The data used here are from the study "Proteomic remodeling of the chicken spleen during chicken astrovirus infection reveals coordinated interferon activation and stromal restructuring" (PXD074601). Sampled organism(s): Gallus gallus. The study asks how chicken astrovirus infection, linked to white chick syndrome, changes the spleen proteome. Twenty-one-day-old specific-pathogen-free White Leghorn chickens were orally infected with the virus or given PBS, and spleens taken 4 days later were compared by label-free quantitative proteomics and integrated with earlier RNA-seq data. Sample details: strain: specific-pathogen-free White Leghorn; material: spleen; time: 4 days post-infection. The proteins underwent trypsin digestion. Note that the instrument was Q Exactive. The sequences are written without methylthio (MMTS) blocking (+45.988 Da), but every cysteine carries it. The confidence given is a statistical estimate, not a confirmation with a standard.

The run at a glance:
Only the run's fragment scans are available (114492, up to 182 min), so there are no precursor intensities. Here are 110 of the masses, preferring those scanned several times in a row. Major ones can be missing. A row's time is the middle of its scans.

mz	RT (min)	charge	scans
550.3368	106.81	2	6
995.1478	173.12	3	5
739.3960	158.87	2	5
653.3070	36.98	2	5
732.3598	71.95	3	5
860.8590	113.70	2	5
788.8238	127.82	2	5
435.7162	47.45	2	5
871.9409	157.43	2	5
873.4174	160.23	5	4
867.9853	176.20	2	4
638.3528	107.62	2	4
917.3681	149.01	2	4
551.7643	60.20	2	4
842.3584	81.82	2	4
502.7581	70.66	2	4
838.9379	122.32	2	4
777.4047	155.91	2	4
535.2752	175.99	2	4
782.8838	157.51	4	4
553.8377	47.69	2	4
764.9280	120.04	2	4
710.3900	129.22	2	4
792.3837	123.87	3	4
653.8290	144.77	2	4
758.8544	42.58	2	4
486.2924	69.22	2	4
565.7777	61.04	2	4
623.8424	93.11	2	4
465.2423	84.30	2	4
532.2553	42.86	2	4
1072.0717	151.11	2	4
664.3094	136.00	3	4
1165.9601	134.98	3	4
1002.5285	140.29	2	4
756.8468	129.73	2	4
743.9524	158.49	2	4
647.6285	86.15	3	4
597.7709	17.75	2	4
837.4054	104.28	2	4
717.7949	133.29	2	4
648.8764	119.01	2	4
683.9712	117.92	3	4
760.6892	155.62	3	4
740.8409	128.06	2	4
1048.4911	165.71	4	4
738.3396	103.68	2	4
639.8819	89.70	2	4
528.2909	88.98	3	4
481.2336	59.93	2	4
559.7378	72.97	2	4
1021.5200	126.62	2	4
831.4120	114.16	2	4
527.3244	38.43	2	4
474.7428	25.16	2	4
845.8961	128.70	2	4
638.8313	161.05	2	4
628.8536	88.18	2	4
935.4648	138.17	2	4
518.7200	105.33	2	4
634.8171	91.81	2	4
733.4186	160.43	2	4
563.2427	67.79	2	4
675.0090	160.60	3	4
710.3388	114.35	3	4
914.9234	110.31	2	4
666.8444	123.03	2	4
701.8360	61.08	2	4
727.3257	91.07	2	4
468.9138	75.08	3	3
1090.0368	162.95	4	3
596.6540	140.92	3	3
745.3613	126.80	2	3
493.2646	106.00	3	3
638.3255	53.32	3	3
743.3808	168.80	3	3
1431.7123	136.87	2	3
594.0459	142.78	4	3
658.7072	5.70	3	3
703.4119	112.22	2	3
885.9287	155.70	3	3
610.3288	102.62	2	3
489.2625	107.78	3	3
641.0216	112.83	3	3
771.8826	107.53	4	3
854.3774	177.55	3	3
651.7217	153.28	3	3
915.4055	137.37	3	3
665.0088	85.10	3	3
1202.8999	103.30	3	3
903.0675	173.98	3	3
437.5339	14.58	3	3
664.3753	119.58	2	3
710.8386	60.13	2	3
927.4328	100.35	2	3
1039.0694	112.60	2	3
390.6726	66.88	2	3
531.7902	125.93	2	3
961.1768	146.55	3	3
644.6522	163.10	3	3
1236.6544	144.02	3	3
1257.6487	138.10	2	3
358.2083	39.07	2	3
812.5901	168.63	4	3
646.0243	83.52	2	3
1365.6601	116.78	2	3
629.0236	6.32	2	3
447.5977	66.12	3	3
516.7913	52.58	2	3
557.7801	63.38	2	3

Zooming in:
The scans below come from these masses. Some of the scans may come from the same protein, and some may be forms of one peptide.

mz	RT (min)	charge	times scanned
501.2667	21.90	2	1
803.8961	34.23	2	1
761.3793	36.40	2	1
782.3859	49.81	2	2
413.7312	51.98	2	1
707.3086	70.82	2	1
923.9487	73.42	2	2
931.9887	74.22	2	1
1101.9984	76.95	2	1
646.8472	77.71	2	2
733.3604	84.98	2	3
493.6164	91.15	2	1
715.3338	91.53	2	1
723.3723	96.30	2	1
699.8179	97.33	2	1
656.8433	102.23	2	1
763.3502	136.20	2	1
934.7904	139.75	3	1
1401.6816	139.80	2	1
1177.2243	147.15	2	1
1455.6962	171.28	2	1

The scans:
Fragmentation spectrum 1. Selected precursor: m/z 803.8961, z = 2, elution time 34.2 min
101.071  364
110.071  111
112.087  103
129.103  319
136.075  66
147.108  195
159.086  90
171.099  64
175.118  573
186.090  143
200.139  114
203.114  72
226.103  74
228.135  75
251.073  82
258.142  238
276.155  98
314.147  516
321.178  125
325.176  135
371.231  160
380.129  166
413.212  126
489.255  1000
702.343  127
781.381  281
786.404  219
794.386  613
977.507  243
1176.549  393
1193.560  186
Sequence: ANQVTDESLESTRR via the M+1 peak
Probability: 0.80
From: Synaptosomal-associated protein (SNAP23, A0A8V0Z410), if the peptide is right
Explained peaks:
| m/z | ion |
|---|---|
| 175.118 | y1 |
| 977.507 | y8 |
| 489.255 | y8++ |
| 1193.560 | y10 |
| 186.090 | b2 |
| 314.147 | b3 |
| 413.212 | b4 |
| 1176.549 | y10-NH3 |
| 702.343 | y12-NH3++ |
| 794.386 | precursor-H2O++ |
| 200.139 | internal QV-CO |
| 228.135 | internal QV |
| 101.071 | immonium Q |
| 112.087 | immonium R-NH3 |

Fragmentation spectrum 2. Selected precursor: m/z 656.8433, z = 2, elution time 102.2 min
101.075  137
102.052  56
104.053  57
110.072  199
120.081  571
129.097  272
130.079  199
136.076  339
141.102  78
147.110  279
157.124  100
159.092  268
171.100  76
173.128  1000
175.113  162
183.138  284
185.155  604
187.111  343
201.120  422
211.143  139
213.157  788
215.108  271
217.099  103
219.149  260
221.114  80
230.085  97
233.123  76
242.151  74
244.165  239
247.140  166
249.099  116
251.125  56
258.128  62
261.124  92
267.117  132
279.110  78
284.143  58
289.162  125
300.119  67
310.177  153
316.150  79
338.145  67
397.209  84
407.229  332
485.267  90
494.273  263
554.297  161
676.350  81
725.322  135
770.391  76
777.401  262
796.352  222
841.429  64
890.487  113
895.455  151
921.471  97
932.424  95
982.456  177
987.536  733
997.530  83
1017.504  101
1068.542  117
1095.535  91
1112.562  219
Sequence: SLDTTLQFPYK
Probability: 0.99
From: Vav 3 guanine nucleotide exchange factor (VAV3, A0A8V0Y6W5)
Explained peaks:
| m/z | ion |
|---|---|
| 147.110 | y1 |
| 310.177 | y2 |
| 407.229 | y3 |
| 554.297 | y4 |
| 997.530 | y8 |
| 1112.562 | y9 |
| 201.120 | b2 |
| 316.150 | b3 |
| 1095.535 | y9-NH3 |
| 173.128 | a2 |
| 120.081 | immonium F |
| 136.076 | immonium Y |

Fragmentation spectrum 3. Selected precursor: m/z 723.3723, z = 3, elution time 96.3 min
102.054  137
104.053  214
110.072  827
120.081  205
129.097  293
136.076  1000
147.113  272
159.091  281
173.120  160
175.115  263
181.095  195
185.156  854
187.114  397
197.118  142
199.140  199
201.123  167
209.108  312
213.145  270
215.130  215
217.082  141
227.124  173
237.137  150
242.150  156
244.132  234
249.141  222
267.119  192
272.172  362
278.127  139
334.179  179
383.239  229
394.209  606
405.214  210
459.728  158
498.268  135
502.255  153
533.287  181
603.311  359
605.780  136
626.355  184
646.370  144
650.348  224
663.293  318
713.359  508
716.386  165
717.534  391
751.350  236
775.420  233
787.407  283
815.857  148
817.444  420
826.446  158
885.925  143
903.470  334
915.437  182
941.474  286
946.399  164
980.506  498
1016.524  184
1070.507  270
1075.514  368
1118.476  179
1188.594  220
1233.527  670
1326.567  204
Sequence: HVAPQLGEGDALYTITTEPR
Probability: 0.99
From: Chondroitin sulfate proteoglycan 4 (CSPG4, A0A8V0ZIB9)
Explained peaks:
| m/z | ion |
|---|---|
| 272.172 | y2 |
| 502.255 | y4 |
| 603.311 | y5 |
| 716.386 | y6 |
| 817.444 | y7 |
| 980.506 | y8 |
| 237.137 | b2 |
| 533.287 | b5 |
| 646.370 | b6 |
| 1075.514 | b11 |
| 1188.594 | b12 |
| 102.054 | immonium E |
| 110.072 | immonium H |
| 136.076 | immonium Y |

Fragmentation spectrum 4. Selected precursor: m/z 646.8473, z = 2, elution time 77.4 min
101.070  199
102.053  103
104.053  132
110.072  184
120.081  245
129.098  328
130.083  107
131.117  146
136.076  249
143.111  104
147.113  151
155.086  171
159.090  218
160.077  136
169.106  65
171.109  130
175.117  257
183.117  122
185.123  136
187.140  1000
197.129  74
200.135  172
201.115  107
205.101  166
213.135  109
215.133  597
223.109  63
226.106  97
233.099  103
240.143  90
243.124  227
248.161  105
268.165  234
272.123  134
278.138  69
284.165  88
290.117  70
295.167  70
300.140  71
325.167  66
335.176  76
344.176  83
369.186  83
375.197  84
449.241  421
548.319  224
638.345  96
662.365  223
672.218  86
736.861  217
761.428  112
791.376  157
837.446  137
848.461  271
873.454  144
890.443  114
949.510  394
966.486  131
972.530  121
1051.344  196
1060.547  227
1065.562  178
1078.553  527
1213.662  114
Sequence: TLETSVNPYLR
Probability: 0.99
From: Chromosome 17 open reading frame 75 (C17orf75, A0A8V1AMY3)
Explained peaks:
| m/z | ion |
|---|---|
| 175.117 | y1 |
| 548.319 | y4 |
| 662.365 | y5 |
| 761.428 | y6 |
| 848.461 | y7 |
| 949.510 | y8 |
| 1078.553 | y9 |
| 344.176 | b3 |
| 1060.547 | y9-H2O |
| 197.129 | b2-H2O |
| 187.140 | a2 |
| 136.076 | immonium Y |

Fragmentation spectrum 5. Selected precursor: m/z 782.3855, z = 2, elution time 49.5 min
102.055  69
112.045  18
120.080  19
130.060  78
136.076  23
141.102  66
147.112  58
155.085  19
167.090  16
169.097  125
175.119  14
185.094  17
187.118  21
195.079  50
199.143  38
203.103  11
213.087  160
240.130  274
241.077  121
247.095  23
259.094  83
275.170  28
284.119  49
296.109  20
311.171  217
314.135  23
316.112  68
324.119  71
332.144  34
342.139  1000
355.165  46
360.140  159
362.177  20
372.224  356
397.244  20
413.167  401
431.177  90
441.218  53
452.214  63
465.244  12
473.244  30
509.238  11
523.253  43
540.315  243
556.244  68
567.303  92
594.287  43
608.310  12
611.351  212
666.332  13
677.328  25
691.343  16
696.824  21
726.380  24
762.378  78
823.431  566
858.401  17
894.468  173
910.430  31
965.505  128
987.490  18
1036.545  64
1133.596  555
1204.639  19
Sequence: [Acetyl]-SETAPAAAPDAPAPGAK
Probability: 0.99
From: Histone H1.01 (P08284)
Explained peaks:
| m/z | ion |
|---|---|
| 147.112 | y1 |
| 275.170 | y3 |
| 372.224 | y4 |
| 540.315 | y6 |
| 611.351 | y7 |
| 726.380 | y8 |
| 823.431 | y9 |
| 894.468 | y10 |
| 965.505 | y11 |
| 1036.545 | y12 |
| 1133.596 | y13 |
| 567.303 | y13++ |
| 1204.639 | y14 |
| 259.094 | b2 |
| 360.140 | b3 |
| 431.177 | b4 |
| 413.167 | b4-H2O |
| 102.055 | a1 |
| 332.144 | a3 |
| 141.102 | internal AP-CO |
| 169.097 | internal AP |
| 185.094 | internal PD-CO |
| 213.087 | internal PD |
| 311.171 | internal APAA |
| 452.214 | internal PDAPA |
| 523.253 | internal PAAAPD |

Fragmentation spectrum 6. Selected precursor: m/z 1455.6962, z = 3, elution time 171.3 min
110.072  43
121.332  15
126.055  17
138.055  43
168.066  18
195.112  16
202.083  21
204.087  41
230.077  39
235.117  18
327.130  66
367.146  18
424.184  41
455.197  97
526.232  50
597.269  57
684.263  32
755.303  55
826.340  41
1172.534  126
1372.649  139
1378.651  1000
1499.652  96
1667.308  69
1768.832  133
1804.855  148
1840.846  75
Sequence: none found

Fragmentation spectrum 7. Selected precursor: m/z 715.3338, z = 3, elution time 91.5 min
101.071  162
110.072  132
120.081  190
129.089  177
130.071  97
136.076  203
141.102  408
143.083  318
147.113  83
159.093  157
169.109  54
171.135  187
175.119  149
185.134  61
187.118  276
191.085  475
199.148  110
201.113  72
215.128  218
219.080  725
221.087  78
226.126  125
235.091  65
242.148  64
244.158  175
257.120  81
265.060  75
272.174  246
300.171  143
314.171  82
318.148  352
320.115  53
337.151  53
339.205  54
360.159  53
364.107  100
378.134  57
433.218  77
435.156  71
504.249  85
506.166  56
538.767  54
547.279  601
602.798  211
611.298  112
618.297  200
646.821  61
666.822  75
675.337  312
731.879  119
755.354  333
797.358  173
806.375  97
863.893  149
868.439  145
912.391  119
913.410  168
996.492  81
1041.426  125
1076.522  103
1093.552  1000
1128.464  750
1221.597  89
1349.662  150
Sequence: SMVVDCIGAQPQLHNAGSNR via the M+1 peak
Probability: 0.99
From: Chromosome 17 open reading frame 75 (C17orf75, A0A8V1AMY3)
Explained peaks:
| m/z | ion |
|---|---|
| 175.119 | y1 |
| 433.218 | y4 |
| 504.249 | y5 |
| 618.297 | y6 |
| 755.354 | y7 |
| 868.439 | y8 |
| 996.492 | y9 |
| 1093.552 | y10 |
| 547.279 | y10++ |
| 1221.597 | y11 |
| 611.298 | y11++ |
| 646.821 | y12++ |
| 1349.662 | y13 |
| 675.337 | y13++ |
| 731.879 | y14++ |
| 806.375 | y15++ |
| 863.893 | y16++ |
| 913.410 | y17++ |
| 219.080 | b2 |
| 318.148 | b3 |
| 1076.522 | y10-NH3 |
| 538.767 | y10-NH3++ |
| 602.798 | y11-NH3++ |
| 666.822 | y13-NH3++ |
| 797.358 | y15-H2O++ |
| 191.085 | a2 |
| 242.148 | internal QL |
| 314.171 | internal VVD |
| 339.205 | internal PQL |
| 101.071 | immonium Q |
| 110.072 | immonium H |

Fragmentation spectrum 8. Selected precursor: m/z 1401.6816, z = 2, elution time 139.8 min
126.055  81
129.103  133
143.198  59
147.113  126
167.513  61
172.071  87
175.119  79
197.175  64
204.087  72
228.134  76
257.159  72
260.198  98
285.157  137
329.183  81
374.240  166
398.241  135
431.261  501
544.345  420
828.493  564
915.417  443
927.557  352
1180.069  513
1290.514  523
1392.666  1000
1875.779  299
Sequence: ITNDAREDEMDENLTQVGNILGNLK
Probability: 0.90
From: Synaptosomal-associated protein (SNAP23, A0A8V0Z410)
Explained peaks:
| m/z | ion |
|---|---|
| 147.113 | y1 |
| 260.198 | y2 |
| 374.240 | y3 |
| 431.261 | y4 |
| 544.345 | y5 |
| 828.493 | y8 |
| 927.557 | y9 |
| 1180.069 | y21++ |
| 329.183 | b3 |
| 915.417 | b8 |
| 1290.514 | b11 |
| 1875.779 | b16 |
| 129.103 | y1-H2O |
| 1392.666 | precursor-H2O++ |
| 172.071 | internal GN |
| 228.134 | internal NL |
| 285.157 | internal QVG |
| 398.241 | internal GNIL |

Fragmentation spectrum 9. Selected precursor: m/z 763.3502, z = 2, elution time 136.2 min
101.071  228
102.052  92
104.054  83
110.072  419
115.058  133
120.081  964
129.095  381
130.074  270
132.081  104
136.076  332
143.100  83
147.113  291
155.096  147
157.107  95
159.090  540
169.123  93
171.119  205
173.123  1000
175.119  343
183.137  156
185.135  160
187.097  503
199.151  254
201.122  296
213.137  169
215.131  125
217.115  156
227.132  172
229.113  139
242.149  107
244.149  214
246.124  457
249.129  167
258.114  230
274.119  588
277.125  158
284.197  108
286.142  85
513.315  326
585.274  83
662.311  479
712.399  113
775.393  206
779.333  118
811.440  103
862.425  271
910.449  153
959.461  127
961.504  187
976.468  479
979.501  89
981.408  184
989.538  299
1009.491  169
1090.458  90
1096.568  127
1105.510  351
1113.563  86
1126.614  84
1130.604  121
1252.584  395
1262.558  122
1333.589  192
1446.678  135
Sequence: SWFENSICPIQR
Probability: 0.99
From: Chromosome 17 open reading frame 75 (C17orf75, A0A8V1AMY3)
Explained peaks:
| m/z | ion |
|---|---|
| 175.119 | y1 |
| 513.315 | y4 |
| 662.311 | y5 |
| 775.393 | y6 |
| 862.425 | y7 |
| 976.468 | y8 |
| 1105.510 | y9 |
| 1252.584 | y10 |
| 274.119 | b2 |
| 157.107 | y1-H2O |
| 246.124 | a2 |
| 101.071 | immonium Q |
| 120.081 | immonium F |
| 159.090 | immonium W |

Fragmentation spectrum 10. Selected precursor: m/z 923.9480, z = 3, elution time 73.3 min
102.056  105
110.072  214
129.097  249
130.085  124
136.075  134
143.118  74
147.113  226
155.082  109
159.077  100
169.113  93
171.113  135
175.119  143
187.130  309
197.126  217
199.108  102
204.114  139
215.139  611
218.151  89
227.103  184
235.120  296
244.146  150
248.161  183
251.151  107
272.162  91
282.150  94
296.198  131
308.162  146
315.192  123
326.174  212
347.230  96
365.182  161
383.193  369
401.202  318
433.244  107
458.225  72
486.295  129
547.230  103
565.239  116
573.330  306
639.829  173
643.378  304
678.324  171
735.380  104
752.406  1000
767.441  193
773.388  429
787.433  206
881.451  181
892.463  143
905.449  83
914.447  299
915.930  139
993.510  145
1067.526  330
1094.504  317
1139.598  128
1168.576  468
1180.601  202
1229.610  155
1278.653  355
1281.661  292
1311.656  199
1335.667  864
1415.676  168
Sequence: unassigned

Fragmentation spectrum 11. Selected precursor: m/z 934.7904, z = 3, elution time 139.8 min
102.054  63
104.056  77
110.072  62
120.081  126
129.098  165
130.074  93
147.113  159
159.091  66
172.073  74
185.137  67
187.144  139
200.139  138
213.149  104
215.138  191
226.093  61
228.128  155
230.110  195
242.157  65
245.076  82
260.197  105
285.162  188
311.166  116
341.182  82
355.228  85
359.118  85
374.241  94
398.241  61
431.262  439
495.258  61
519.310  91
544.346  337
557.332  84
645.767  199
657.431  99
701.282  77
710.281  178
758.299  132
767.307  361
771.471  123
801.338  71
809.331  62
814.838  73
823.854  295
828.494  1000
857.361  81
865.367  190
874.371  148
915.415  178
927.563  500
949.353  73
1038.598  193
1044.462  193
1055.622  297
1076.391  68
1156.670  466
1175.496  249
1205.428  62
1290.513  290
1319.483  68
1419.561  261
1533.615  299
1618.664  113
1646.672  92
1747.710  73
Same neutral mass as scan 8, in a different charge state and at about the same time. Recurring here: scan 8's b11, y1, y2, y3, y4, y5, y8 and y9.
Sequence: ITNDAREDEMDENLTQVGNILGNLK
Probability: 0.99
From: Synaptosomal-associated protein (SNAP23, A0A8V0Z410)
Explained peaks:
| m/z | ion |
|---|---|
| 147.113 | y1 |
| 260.197 | y2 |
| 374.241 | y3 |
| 431.262 | y4 |
| 544.346 | y5 |
| 657.431 | y6 |
| 771.471 | y7 |
| 828.494 | y8 |
| 927.563 | y9 |
| 1055.622 | y10 |
| 1156.670 | y11 |
| 215.138 | b2 |
| 915.415 | b8 |
| 1044.462 | b9 |
| 1175.496 | b10 |
| 1290.513 | b11 |
| 645.767 | b11++ |
| 1419.561 | b12 |
| 710.281 | b12++ |
| 1533.615 | b13 |
| 767.307 | b13++ |
| 823.854 | b14++ |
| 874.371 | b15++ |
| 1038.598 | y10-NH3 |
| 701.282 | b12-H2O++ |
| 758.299 | b13-H2O++ |
| 814.838 | b14-H2O++ |
| 865.367 | b15-H2O++ |
| 187.144 | a2 |
| 172.073 | internal GN |
| 245.076 | internal ED |
| 359.118 | internal DEN |
| 398.241 | internal GNIL |
| 102.054 | immonium E |

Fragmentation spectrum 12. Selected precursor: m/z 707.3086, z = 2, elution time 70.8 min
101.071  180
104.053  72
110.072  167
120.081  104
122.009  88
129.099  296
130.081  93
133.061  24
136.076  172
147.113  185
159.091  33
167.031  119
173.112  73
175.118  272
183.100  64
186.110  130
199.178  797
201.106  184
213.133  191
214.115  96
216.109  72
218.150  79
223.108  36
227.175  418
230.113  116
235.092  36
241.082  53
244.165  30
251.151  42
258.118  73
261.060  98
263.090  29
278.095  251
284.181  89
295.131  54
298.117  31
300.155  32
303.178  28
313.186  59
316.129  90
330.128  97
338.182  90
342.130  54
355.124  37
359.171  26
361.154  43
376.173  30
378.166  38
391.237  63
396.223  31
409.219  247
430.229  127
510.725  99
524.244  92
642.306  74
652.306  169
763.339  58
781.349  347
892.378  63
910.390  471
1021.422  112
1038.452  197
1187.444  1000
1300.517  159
Sequence: ILCQEEQDAYR
Probability: 0.99
From: BRCA1/BRCA2-containing complex subunit 3 (BRCC3, A0A8V0YYR2)
Explained peaks:
| m/z | ion |
|---|---|
| 175.118 | y1 |
| 338.182 | y2 |
| 409.219 | y3 |
| 524.244 | y4 |
| 652.306 | y5 |
| 781.349 | y6 |
| 910.390 | y7 |
| 1038.452 | y8 |
| 1187.444 | y9 |
| 1300.517 | y10 |
| 227.175 | b2 |
| 376.173 | b3 |
| 763.339 | y6-H2O |
| 892.378 | y7-H2O |
| 1021.422 | y8-NH3 |
| 510.725 | y8-H2O++ |
| 199.178 | a2 |
| 235.092 | internal LC-CO |
| 263.090 | internal LC |
| 101.071 | immonium Q |
| 136.076 | immonium Y |

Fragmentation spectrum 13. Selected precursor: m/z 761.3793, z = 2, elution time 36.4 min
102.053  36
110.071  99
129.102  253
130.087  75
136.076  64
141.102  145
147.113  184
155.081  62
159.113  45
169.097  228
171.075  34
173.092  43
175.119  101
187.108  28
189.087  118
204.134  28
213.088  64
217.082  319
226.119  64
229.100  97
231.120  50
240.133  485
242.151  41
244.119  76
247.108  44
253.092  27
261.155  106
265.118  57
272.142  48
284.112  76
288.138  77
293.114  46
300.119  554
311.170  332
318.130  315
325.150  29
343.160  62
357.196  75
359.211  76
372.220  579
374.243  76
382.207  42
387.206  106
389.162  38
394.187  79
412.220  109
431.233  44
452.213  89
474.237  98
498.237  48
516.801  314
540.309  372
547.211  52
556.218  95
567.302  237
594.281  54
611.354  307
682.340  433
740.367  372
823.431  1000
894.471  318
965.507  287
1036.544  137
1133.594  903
Compared with scan 5, this peptide measures about 42.01 Da lighter. Recurring here: that scan's y6, y7, y9, y10, y11, y12, y13 and y13++. Moved by the same mass: scan 5's b2 to 217.082, b3 to 318.130.
Sequence: SETAPAAAPDAPAPGAK
Probability: 0.99
From: Histone H1.01 (P08284)
Explained peaks:
| m/z | ion |
|---|---|
| 147.113 | y1 |
| 540.309 | y6 |
| 611.354 | y7 |
| 823.431 | y9 |
| 412.220 | y9++ |
| 894.471 | y10 |
| 965.507 | y11 |
| 1036.544 | y12 |
| 1133.594 | y13 |
| 567.302 | y13++ |
| 217.082 | b2 |
| 318.130 | b3 |
| 129.102 | y1-H2O |
| 130.087 | y1-NH3 |
| 300.119 | b3-H2O |
| 189.087 | a2 |
| 141.102 | internal AP-CO |
| 155.081 | internal PG |
| 169.097 | internal AP |
| 173.092 | internal TA |
| 213.088 | internal PD |
| 226.119 | internal APG |
| 240.133 | internal APA |
| 311.170 | internal APAA |
| 452.213 | internal PDAPA |

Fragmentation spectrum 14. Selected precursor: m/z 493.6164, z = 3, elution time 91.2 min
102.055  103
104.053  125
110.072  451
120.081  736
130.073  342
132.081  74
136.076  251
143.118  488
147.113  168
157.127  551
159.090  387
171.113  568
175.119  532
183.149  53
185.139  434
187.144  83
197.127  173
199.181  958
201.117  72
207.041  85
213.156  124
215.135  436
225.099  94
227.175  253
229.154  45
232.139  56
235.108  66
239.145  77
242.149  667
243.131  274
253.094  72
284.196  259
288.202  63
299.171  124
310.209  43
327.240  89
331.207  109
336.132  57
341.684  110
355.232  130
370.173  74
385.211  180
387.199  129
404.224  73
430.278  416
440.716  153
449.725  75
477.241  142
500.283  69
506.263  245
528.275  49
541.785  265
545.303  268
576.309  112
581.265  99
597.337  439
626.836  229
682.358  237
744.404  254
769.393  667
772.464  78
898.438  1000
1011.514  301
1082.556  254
Sequence: ILGLAIESHDVGVR
Probability: 0.99
From: Synaptosomal-associated protein (SNAP23, A0A8V0Z410)
Explained peaks:
| m/z | ion |
|---|---|
| 175.119 | y1 |
| 331.207 | y3 |
| 430.278 | y4 |
| 545.303 | y5 |
| 682.358 | y6 |
| 341.684 | y6++ |
| 769.393 | y7 |
| 898.438 | y8 |
| 449.725 | y8++ |
| 1011.514 | y9 |
| 506.263 | y9++ |
| 1082.556 | y10 |
| 541.785 | y10++ |
| 626.836 | y12++ |
| 227.175 | b2 |
| 284.196 | b3 |
| 528.275 | y5-NH3 |
| 440.716 | y8-H2O++ |
| 199.181 | a2 |
| 143.118 | internal LG-CO |
| 171.113 | internal LG |
| 225.099 | internal SH |
| 242.149 | internal GLA |
| 253.094 | internal HD |
| 355.232 | internal LGLA |
| 102.055 | immonium E |
| 110.072 | immonium H |

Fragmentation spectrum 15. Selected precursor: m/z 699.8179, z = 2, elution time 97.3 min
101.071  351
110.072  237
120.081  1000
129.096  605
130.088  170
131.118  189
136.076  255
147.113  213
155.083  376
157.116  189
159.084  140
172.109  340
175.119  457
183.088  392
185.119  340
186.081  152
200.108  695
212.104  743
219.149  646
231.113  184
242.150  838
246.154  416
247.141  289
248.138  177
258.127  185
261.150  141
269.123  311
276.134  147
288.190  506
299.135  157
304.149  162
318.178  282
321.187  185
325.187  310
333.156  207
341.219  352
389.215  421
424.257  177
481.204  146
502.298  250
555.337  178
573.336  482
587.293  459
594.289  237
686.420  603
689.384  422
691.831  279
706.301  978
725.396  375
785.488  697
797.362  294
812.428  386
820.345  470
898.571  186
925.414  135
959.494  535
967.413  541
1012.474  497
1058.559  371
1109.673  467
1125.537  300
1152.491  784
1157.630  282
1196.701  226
Sequence: VFGQFNPGCVER
Probability: 0.90
From: RNA-binding protein 47 (RBM47, A0A8V0YMK0)
Explained peaks:
| m/z | ion |
|---|---|
| 175.119 | y1 |
| 706.301 | y6 |
| 820.345 | y7 |
| 967.413 | y8 |
| 1152.491 | y10 |
| 219.149 | a2 |
| 269.123 | internal NPG |
| 333.156 | internal FGQ |
| 101.071 | immonium Q |
| 120.081 | immonium F |

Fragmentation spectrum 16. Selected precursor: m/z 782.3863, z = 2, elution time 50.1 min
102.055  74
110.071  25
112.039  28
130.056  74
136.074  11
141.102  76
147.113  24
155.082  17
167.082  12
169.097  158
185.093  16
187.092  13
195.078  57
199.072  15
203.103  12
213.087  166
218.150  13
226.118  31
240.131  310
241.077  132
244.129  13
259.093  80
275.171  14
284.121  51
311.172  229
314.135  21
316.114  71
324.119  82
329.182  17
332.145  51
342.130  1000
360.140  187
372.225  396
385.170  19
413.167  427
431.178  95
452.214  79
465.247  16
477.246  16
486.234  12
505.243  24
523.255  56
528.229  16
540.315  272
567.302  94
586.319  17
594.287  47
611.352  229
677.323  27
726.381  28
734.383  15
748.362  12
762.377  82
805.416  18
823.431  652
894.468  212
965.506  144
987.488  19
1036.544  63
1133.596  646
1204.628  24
Same precursor as scan 5. The peaks in common include scan 5's y8, y9, y10, y11, y12, y13, y13++ and y14.
Sequence: [Acetyl]-SETAPAAAPDAPAPGAK
Probability: 0.99
From: Histone H1.01 (P08284)
Explained peaks:
| m/z | ion |
|---|---|
| 147.113 | y1 |
| 218.150 | y2 |
| 275.171 | y3 |
| 372.225 | y4 |
| 540.315 | y6 |
| 611.352 | y7 |
| 726.381 | y8 |
| 823.431 | y9 |
| 894.468 | y10 |
| 965.506 | y11 |
| 1036.544 | y12 |
| 1133.596 | y13 |
| 567.302 | y13++ |
| 1204.628 | y14 |
| 259.093 | b2 |
| 360.140 | b3 |
| 431.178 | b4 |
| 528.229 | b5 |
| 805.416 | y9-H2O |
| 342.130 | b3-H2O |
| 413.167 | b4-H2O |
| 102.055 | a1 |
| 332.145 | a3 |
| 141.102 | internal AP-CO |
| 155.082 | internal PG |
| 169.097 | internal AP |
| 185.093 | internal PD-CO |
| 213.087 | internal PD |
| 226.118 | internal APG |
| 311.172 | internal APAA |
| 452.214 | internal PDAPA |
| 523.255 | internal PAAAPD |

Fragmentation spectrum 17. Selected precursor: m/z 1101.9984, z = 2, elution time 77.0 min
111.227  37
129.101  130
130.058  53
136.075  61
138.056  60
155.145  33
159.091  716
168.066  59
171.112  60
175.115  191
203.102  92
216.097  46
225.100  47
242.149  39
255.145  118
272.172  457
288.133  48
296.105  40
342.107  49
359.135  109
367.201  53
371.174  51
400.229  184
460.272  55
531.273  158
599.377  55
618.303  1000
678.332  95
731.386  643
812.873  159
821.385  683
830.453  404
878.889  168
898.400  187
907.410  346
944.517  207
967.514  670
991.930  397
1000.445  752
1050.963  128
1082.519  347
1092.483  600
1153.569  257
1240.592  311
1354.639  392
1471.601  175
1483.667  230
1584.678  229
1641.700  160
Sequence: TTWGDGTENSADHVISMQPR via the M+1 peak
Probability: 0.99
From: Synaptosomal-associated protein (SNAP23, A0A8V0Z410)
Explained peaks:
| m/z | ion |
|---|---|
| 175.115 | y1 |
| 272.172 | y2 |
| 400.229 | y3 |
| 531.273 | y4 |
| 618.303 | y5 |
| 731.386 | y6 |
| 830.453 | y7 |
| 967.514 | y8 |
| 1153.569 | y10 |
| 1240.592 | y11 |
| 1354.639 | y12 |
| 1483.667 | y13 |
| 821.385 | y15++ |
| 878.889 | y16++ |
| 907.410 | y17++ |
| 1000.445 | y18++ |
| 1050.963 | y19++ |
| 203.102 | b2 |
| 1471.601 | b14 |
| 1584.678 | b15 |
| 255.145 | y2-NH3 |
| 812.873 | y15-NH3++ |
| 898.400 | y17-H2O++ |
| 991.930 | y18-NH3++ |
| 371.174 | b3-H2O |
| 1092.483 | precursor-H2O++ |
| 288.133 | internal TW |
| 359.135 | internal WGD |
| 159.091 | immonium W |

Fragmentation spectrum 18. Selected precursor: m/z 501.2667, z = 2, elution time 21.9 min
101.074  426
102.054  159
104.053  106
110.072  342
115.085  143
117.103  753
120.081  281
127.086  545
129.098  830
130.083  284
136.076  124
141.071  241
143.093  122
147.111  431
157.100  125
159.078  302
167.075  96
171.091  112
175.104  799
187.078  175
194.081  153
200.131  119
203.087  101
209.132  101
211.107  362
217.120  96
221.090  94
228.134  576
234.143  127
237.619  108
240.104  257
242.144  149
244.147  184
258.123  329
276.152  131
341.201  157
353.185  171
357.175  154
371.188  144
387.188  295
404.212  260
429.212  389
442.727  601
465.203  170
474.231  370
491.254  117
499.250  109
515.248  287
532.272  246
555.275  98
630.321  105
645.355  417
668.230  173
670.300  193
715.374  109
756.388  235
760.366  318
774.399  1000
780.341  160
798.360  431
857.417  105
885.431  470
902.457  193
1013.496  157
Sequence: VQELQQEK
Probability: 0.99
From: BRCA1/BRCA2-containing complex subunit 3 (BRCC3, A0A8V0YYR2)
Explained peaks:
| m/z | ion |
|---|---|
| 147.111 | y1 |
| 276.152 | y2 |
| 404.212 | y3 |
| 532.272 | y4 |
| 645.355 | y5 |
| 774.399 | y6 |
| 902.457 | y7 |
| 228.134 | b2 |
| 357.175 | b3 |
| 387.188 | y3-NH3 |
| 515.248 | y4-NH3 |
| 258.123 | y4-NH3++ |
| 756.388 | y6-H2O |
| 885.431 | y7-NH3 |
| 442.727 | y7-H2O++ |
| 211.107 | b2-NH3 |
| 499.250 | internal QELQ |
| 102.054 | immonium E |

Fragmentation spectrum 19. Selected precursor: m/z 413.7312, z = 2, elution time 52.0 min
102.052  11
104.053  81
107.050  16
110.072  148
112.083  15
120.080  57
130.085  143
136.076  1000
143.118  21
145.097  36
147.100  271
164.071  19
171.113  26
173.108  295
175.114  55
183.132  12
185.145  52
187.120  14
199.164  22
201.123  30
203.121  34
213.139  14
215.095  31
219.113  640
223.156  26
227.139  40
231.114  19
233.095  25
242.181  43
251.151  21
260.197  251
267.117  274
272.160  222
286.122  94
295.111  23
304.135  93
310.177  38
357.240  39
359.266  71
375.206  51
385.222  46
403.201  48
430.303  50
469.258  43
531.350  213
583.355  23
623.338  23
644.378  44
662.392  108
Sequence: YMTAVLK via the M+1 peak
Probability: 0.99
From: Cytochrome b-245 light chain (CYBA, A0A8V0Y6U6)
Explained peaks:
| m/z | ion |
|---|---|
| 260.197 | y2 |
| 359.266 | y3 |
| 430.303 | y4 |
| 531.350 | y5 |
| 662.392 | y6 |
| 295.111 | b2 |
| 130.085 | y1-NH3 |
| 644.378 | y6-H2O |
| 267.117 | a2 |
| 143.118 | internal AV-CO |
| 171.113 | internal AV |
| 233.095 | internal MT |
| 272.160 | internal TAV |
| 286.122 | internal MTA-H2O |
| 304.135 | internal MTA |
| 403.201 | internal MTAV |
| 104.053 | immonium M |
| 136.076 | immonium Y |

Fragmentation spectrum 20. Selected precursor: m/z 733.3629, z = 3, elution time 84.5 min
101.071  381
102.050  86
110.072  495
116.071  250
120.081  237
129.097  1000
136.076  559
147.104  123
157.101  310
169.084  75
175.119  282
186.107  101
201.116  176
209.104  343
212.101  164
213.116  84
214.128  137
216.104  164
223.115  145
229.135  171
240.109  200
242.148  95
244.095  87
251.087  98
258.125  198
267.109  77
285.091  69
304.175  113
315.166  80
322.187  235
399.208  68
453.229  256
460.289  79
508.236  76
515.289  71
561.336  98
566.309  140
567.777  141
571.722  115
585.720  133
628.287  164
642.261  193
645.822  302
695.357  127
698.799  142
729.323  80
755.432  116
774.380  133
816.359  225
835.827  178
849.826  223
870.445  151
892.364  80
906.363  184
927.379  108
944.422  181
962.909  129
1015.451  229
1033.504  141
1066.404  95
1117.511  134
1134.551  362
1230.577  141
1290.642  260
Sequence: unknown

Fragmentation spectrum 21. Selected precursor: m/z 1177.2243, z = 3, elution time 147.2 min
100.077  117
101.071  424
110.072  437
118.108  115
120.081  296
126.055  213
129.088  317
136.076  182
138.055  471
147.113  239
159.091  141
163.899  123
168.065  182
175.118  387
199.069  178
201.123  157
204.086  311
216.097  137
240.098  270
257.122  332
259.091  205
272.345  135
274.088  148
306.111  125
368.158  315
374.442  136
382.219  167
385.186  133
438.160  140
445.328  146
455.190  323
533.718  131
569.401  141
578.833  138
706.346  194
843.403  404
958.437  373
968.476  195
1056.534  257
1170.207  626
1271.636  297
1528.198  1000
Sequence: QQQSPDALESSQLEEEVDELSLIDHSEIMAR via the M+3 peak
Probability: 0.90
From: CRK SH3-binding GNRP (RAPGEF1, A0A8V1AK14)
Explained peaks:
| m/z | ion |
|---|---|
| 175.118 | y1 |
| 706.346 | y6 |
| 843.403 | y7 |
| 958.437 | y8 |
| 1271.636 | y11 |
| 1528.198 | y27++ |
| 257.122 | b2 |
| 385.186 | b3 |
| 240.098 | b2-NH3 |
| 368.158 | b3-NH3 |
| 455.190 | b4-NH3 |
| 101.071 | a1 |
| 1170.207 | precursor-H2O+++ |
| 201.123 | internal LS |
| 216.097 | internal QS |
| 259.091 | internal EE |
| 110.072 | immonium H |

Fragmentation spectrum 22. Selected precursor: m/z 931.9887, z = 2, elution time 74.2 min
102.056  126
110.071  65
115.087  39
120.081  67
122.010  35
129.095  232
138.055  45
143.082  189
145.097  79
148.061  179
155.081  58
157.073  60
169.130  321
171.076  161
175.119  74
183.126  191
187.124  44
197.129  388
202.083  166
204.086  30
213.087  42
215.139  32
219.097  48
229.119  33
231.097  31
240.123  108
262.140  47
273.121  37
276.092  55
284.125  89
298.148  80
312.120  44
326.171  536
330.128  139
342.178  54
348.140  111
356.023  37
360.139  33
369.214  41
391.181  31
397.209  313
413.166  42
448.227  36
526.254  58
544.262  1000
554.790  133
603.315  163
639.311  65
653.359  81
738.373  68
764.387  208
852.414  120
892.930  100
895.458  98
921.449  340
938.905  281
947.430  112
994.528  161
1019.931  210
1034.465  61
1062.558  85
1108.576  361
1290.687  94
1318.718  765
Sequence: KQPAEVGGQVNPIPVEAE via the M+1 peak
Probability: 0.99
From: Cytochrome b-245 light chain (CYBA, A0A8V0Y6U6)
Explained peaks:
| m/z | ion |
|---|---|
| 148.061 | y1 |
| 219.097 | y2 |
| 348.140 | y3 |
| 544.262 | y5 |
| 653.359 | b6 |
| 895.458 | b9 |
| 448.227 | b9++ |
| 994.528 | b10 |
| 1108.576 | b11 |
| 554.790 | b11++ |
| 603.315 | b12++ |
| 1318.718 | b13 |
| 330.128 | y3-H2O |
| 526.254 | y5-H2O |
| 1290.687 | y13-H2O |
| 326.171 | internal PVE |
| 342.178 | internal QVN |
| 397.209 | internal PAEV |
| 102.056 | immonium E |

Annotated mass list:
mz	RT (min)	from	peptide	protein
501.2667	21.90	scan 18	VQELQQEK	BRCC3
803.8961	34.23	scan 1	ANQVTDESLESTRR via the M+1 peak (uncertain)	SNAP23, if the peptide is right
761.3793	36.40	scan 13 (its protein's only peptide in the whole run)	SETAPAAAPDAPAPGAK	Histone H1.01 (P08284) (rests on one peptide)
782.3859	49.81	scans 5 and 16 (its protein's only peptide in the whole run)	[Acetyl]-SETAPAAAPDAPAPGAK	Histone H1.01 (P08284) (rests on one peptide)
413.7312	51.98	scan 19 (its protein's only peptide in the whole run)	YMTAVLK via the M+1 peak	CYBA (rests on one peptide)
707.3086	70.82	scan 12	ILCQEEQDAYR	BRCC3
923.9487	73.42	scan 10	unknown	-
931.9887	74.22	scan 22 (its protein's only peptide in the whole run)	KQPAEVGGQVNPIPVEAE via the M+1 peak	CYBA (rests on one peptide)
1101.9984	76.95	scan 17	TTWGDGTENSADHVISMQPR via the M+1 peak	SNAP23
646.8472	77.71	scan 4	TLETSVNPYLR	C17orf75
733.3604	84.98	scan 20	unknown	-
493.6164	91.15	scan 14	ILGLAIESHDVGVR	SNAP23
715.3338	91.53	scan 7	SMVVDCIGAQPQLHNAGSNR via the M+1 peak	C17orf75
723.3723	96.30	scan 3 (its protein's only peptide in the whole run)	HVAPQLGEGDALYTITTEPR	CSPG4 (rests on one peptide)
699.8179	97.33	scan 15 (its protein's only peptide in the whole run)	VFGQFNPGCVER	RBM47 (rests on one peptide)
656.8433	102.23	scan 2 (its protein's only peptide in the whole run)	SLDTTLQFPYK	VAV3 (rests on one peptide)
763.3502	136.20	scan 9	SWFENSICPIQR	C17orf75
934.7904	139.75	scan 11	ITNDAREDEMDENLTQVGNILGNLK	SNAP23
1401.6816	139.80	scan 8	ITNDAREDEMDENLTQVGNILGNLK	SNAP23
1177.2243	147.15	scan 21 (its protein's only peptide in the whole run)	QQQSPDALESSQLEEEVDELSLIDHSEIMAR via the M+3 peak	RAPGEF1 (rests on one peptide)
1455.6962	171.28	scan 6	unknown	-

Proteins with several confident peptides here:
- Scans 4, 7 and 9: 3 peptides of Chromosome 17 open reading frame 75 (C17orf75, A0A8V1AMY3). These scans cover residues 192-214 and 281-300 of its 400 residues.
- Scans 8, 11, 14 and 17: 3 peptides of Synaptosomal-associated protein (SNAP23, A0A8V0Z410). These scans cover residues 27-40, 101-120 and 141-165 of its 230 residues. Scan 1 may belong here too.
- Scans 12 and 18: 2 peptides of BRCA1/BRCA2-containing complex subunit 3 (BRCC3, A0A8V0YYR2). These scans cover residues 183-193 and 243-250 of its 261 residues.
- Scans 19 and 22: 2 peptides of Cytochrome b-245 light chain (CYBA, A0A8V0Y6U6). These scans cover residues 120-126 and 214-231 of its 231 residues.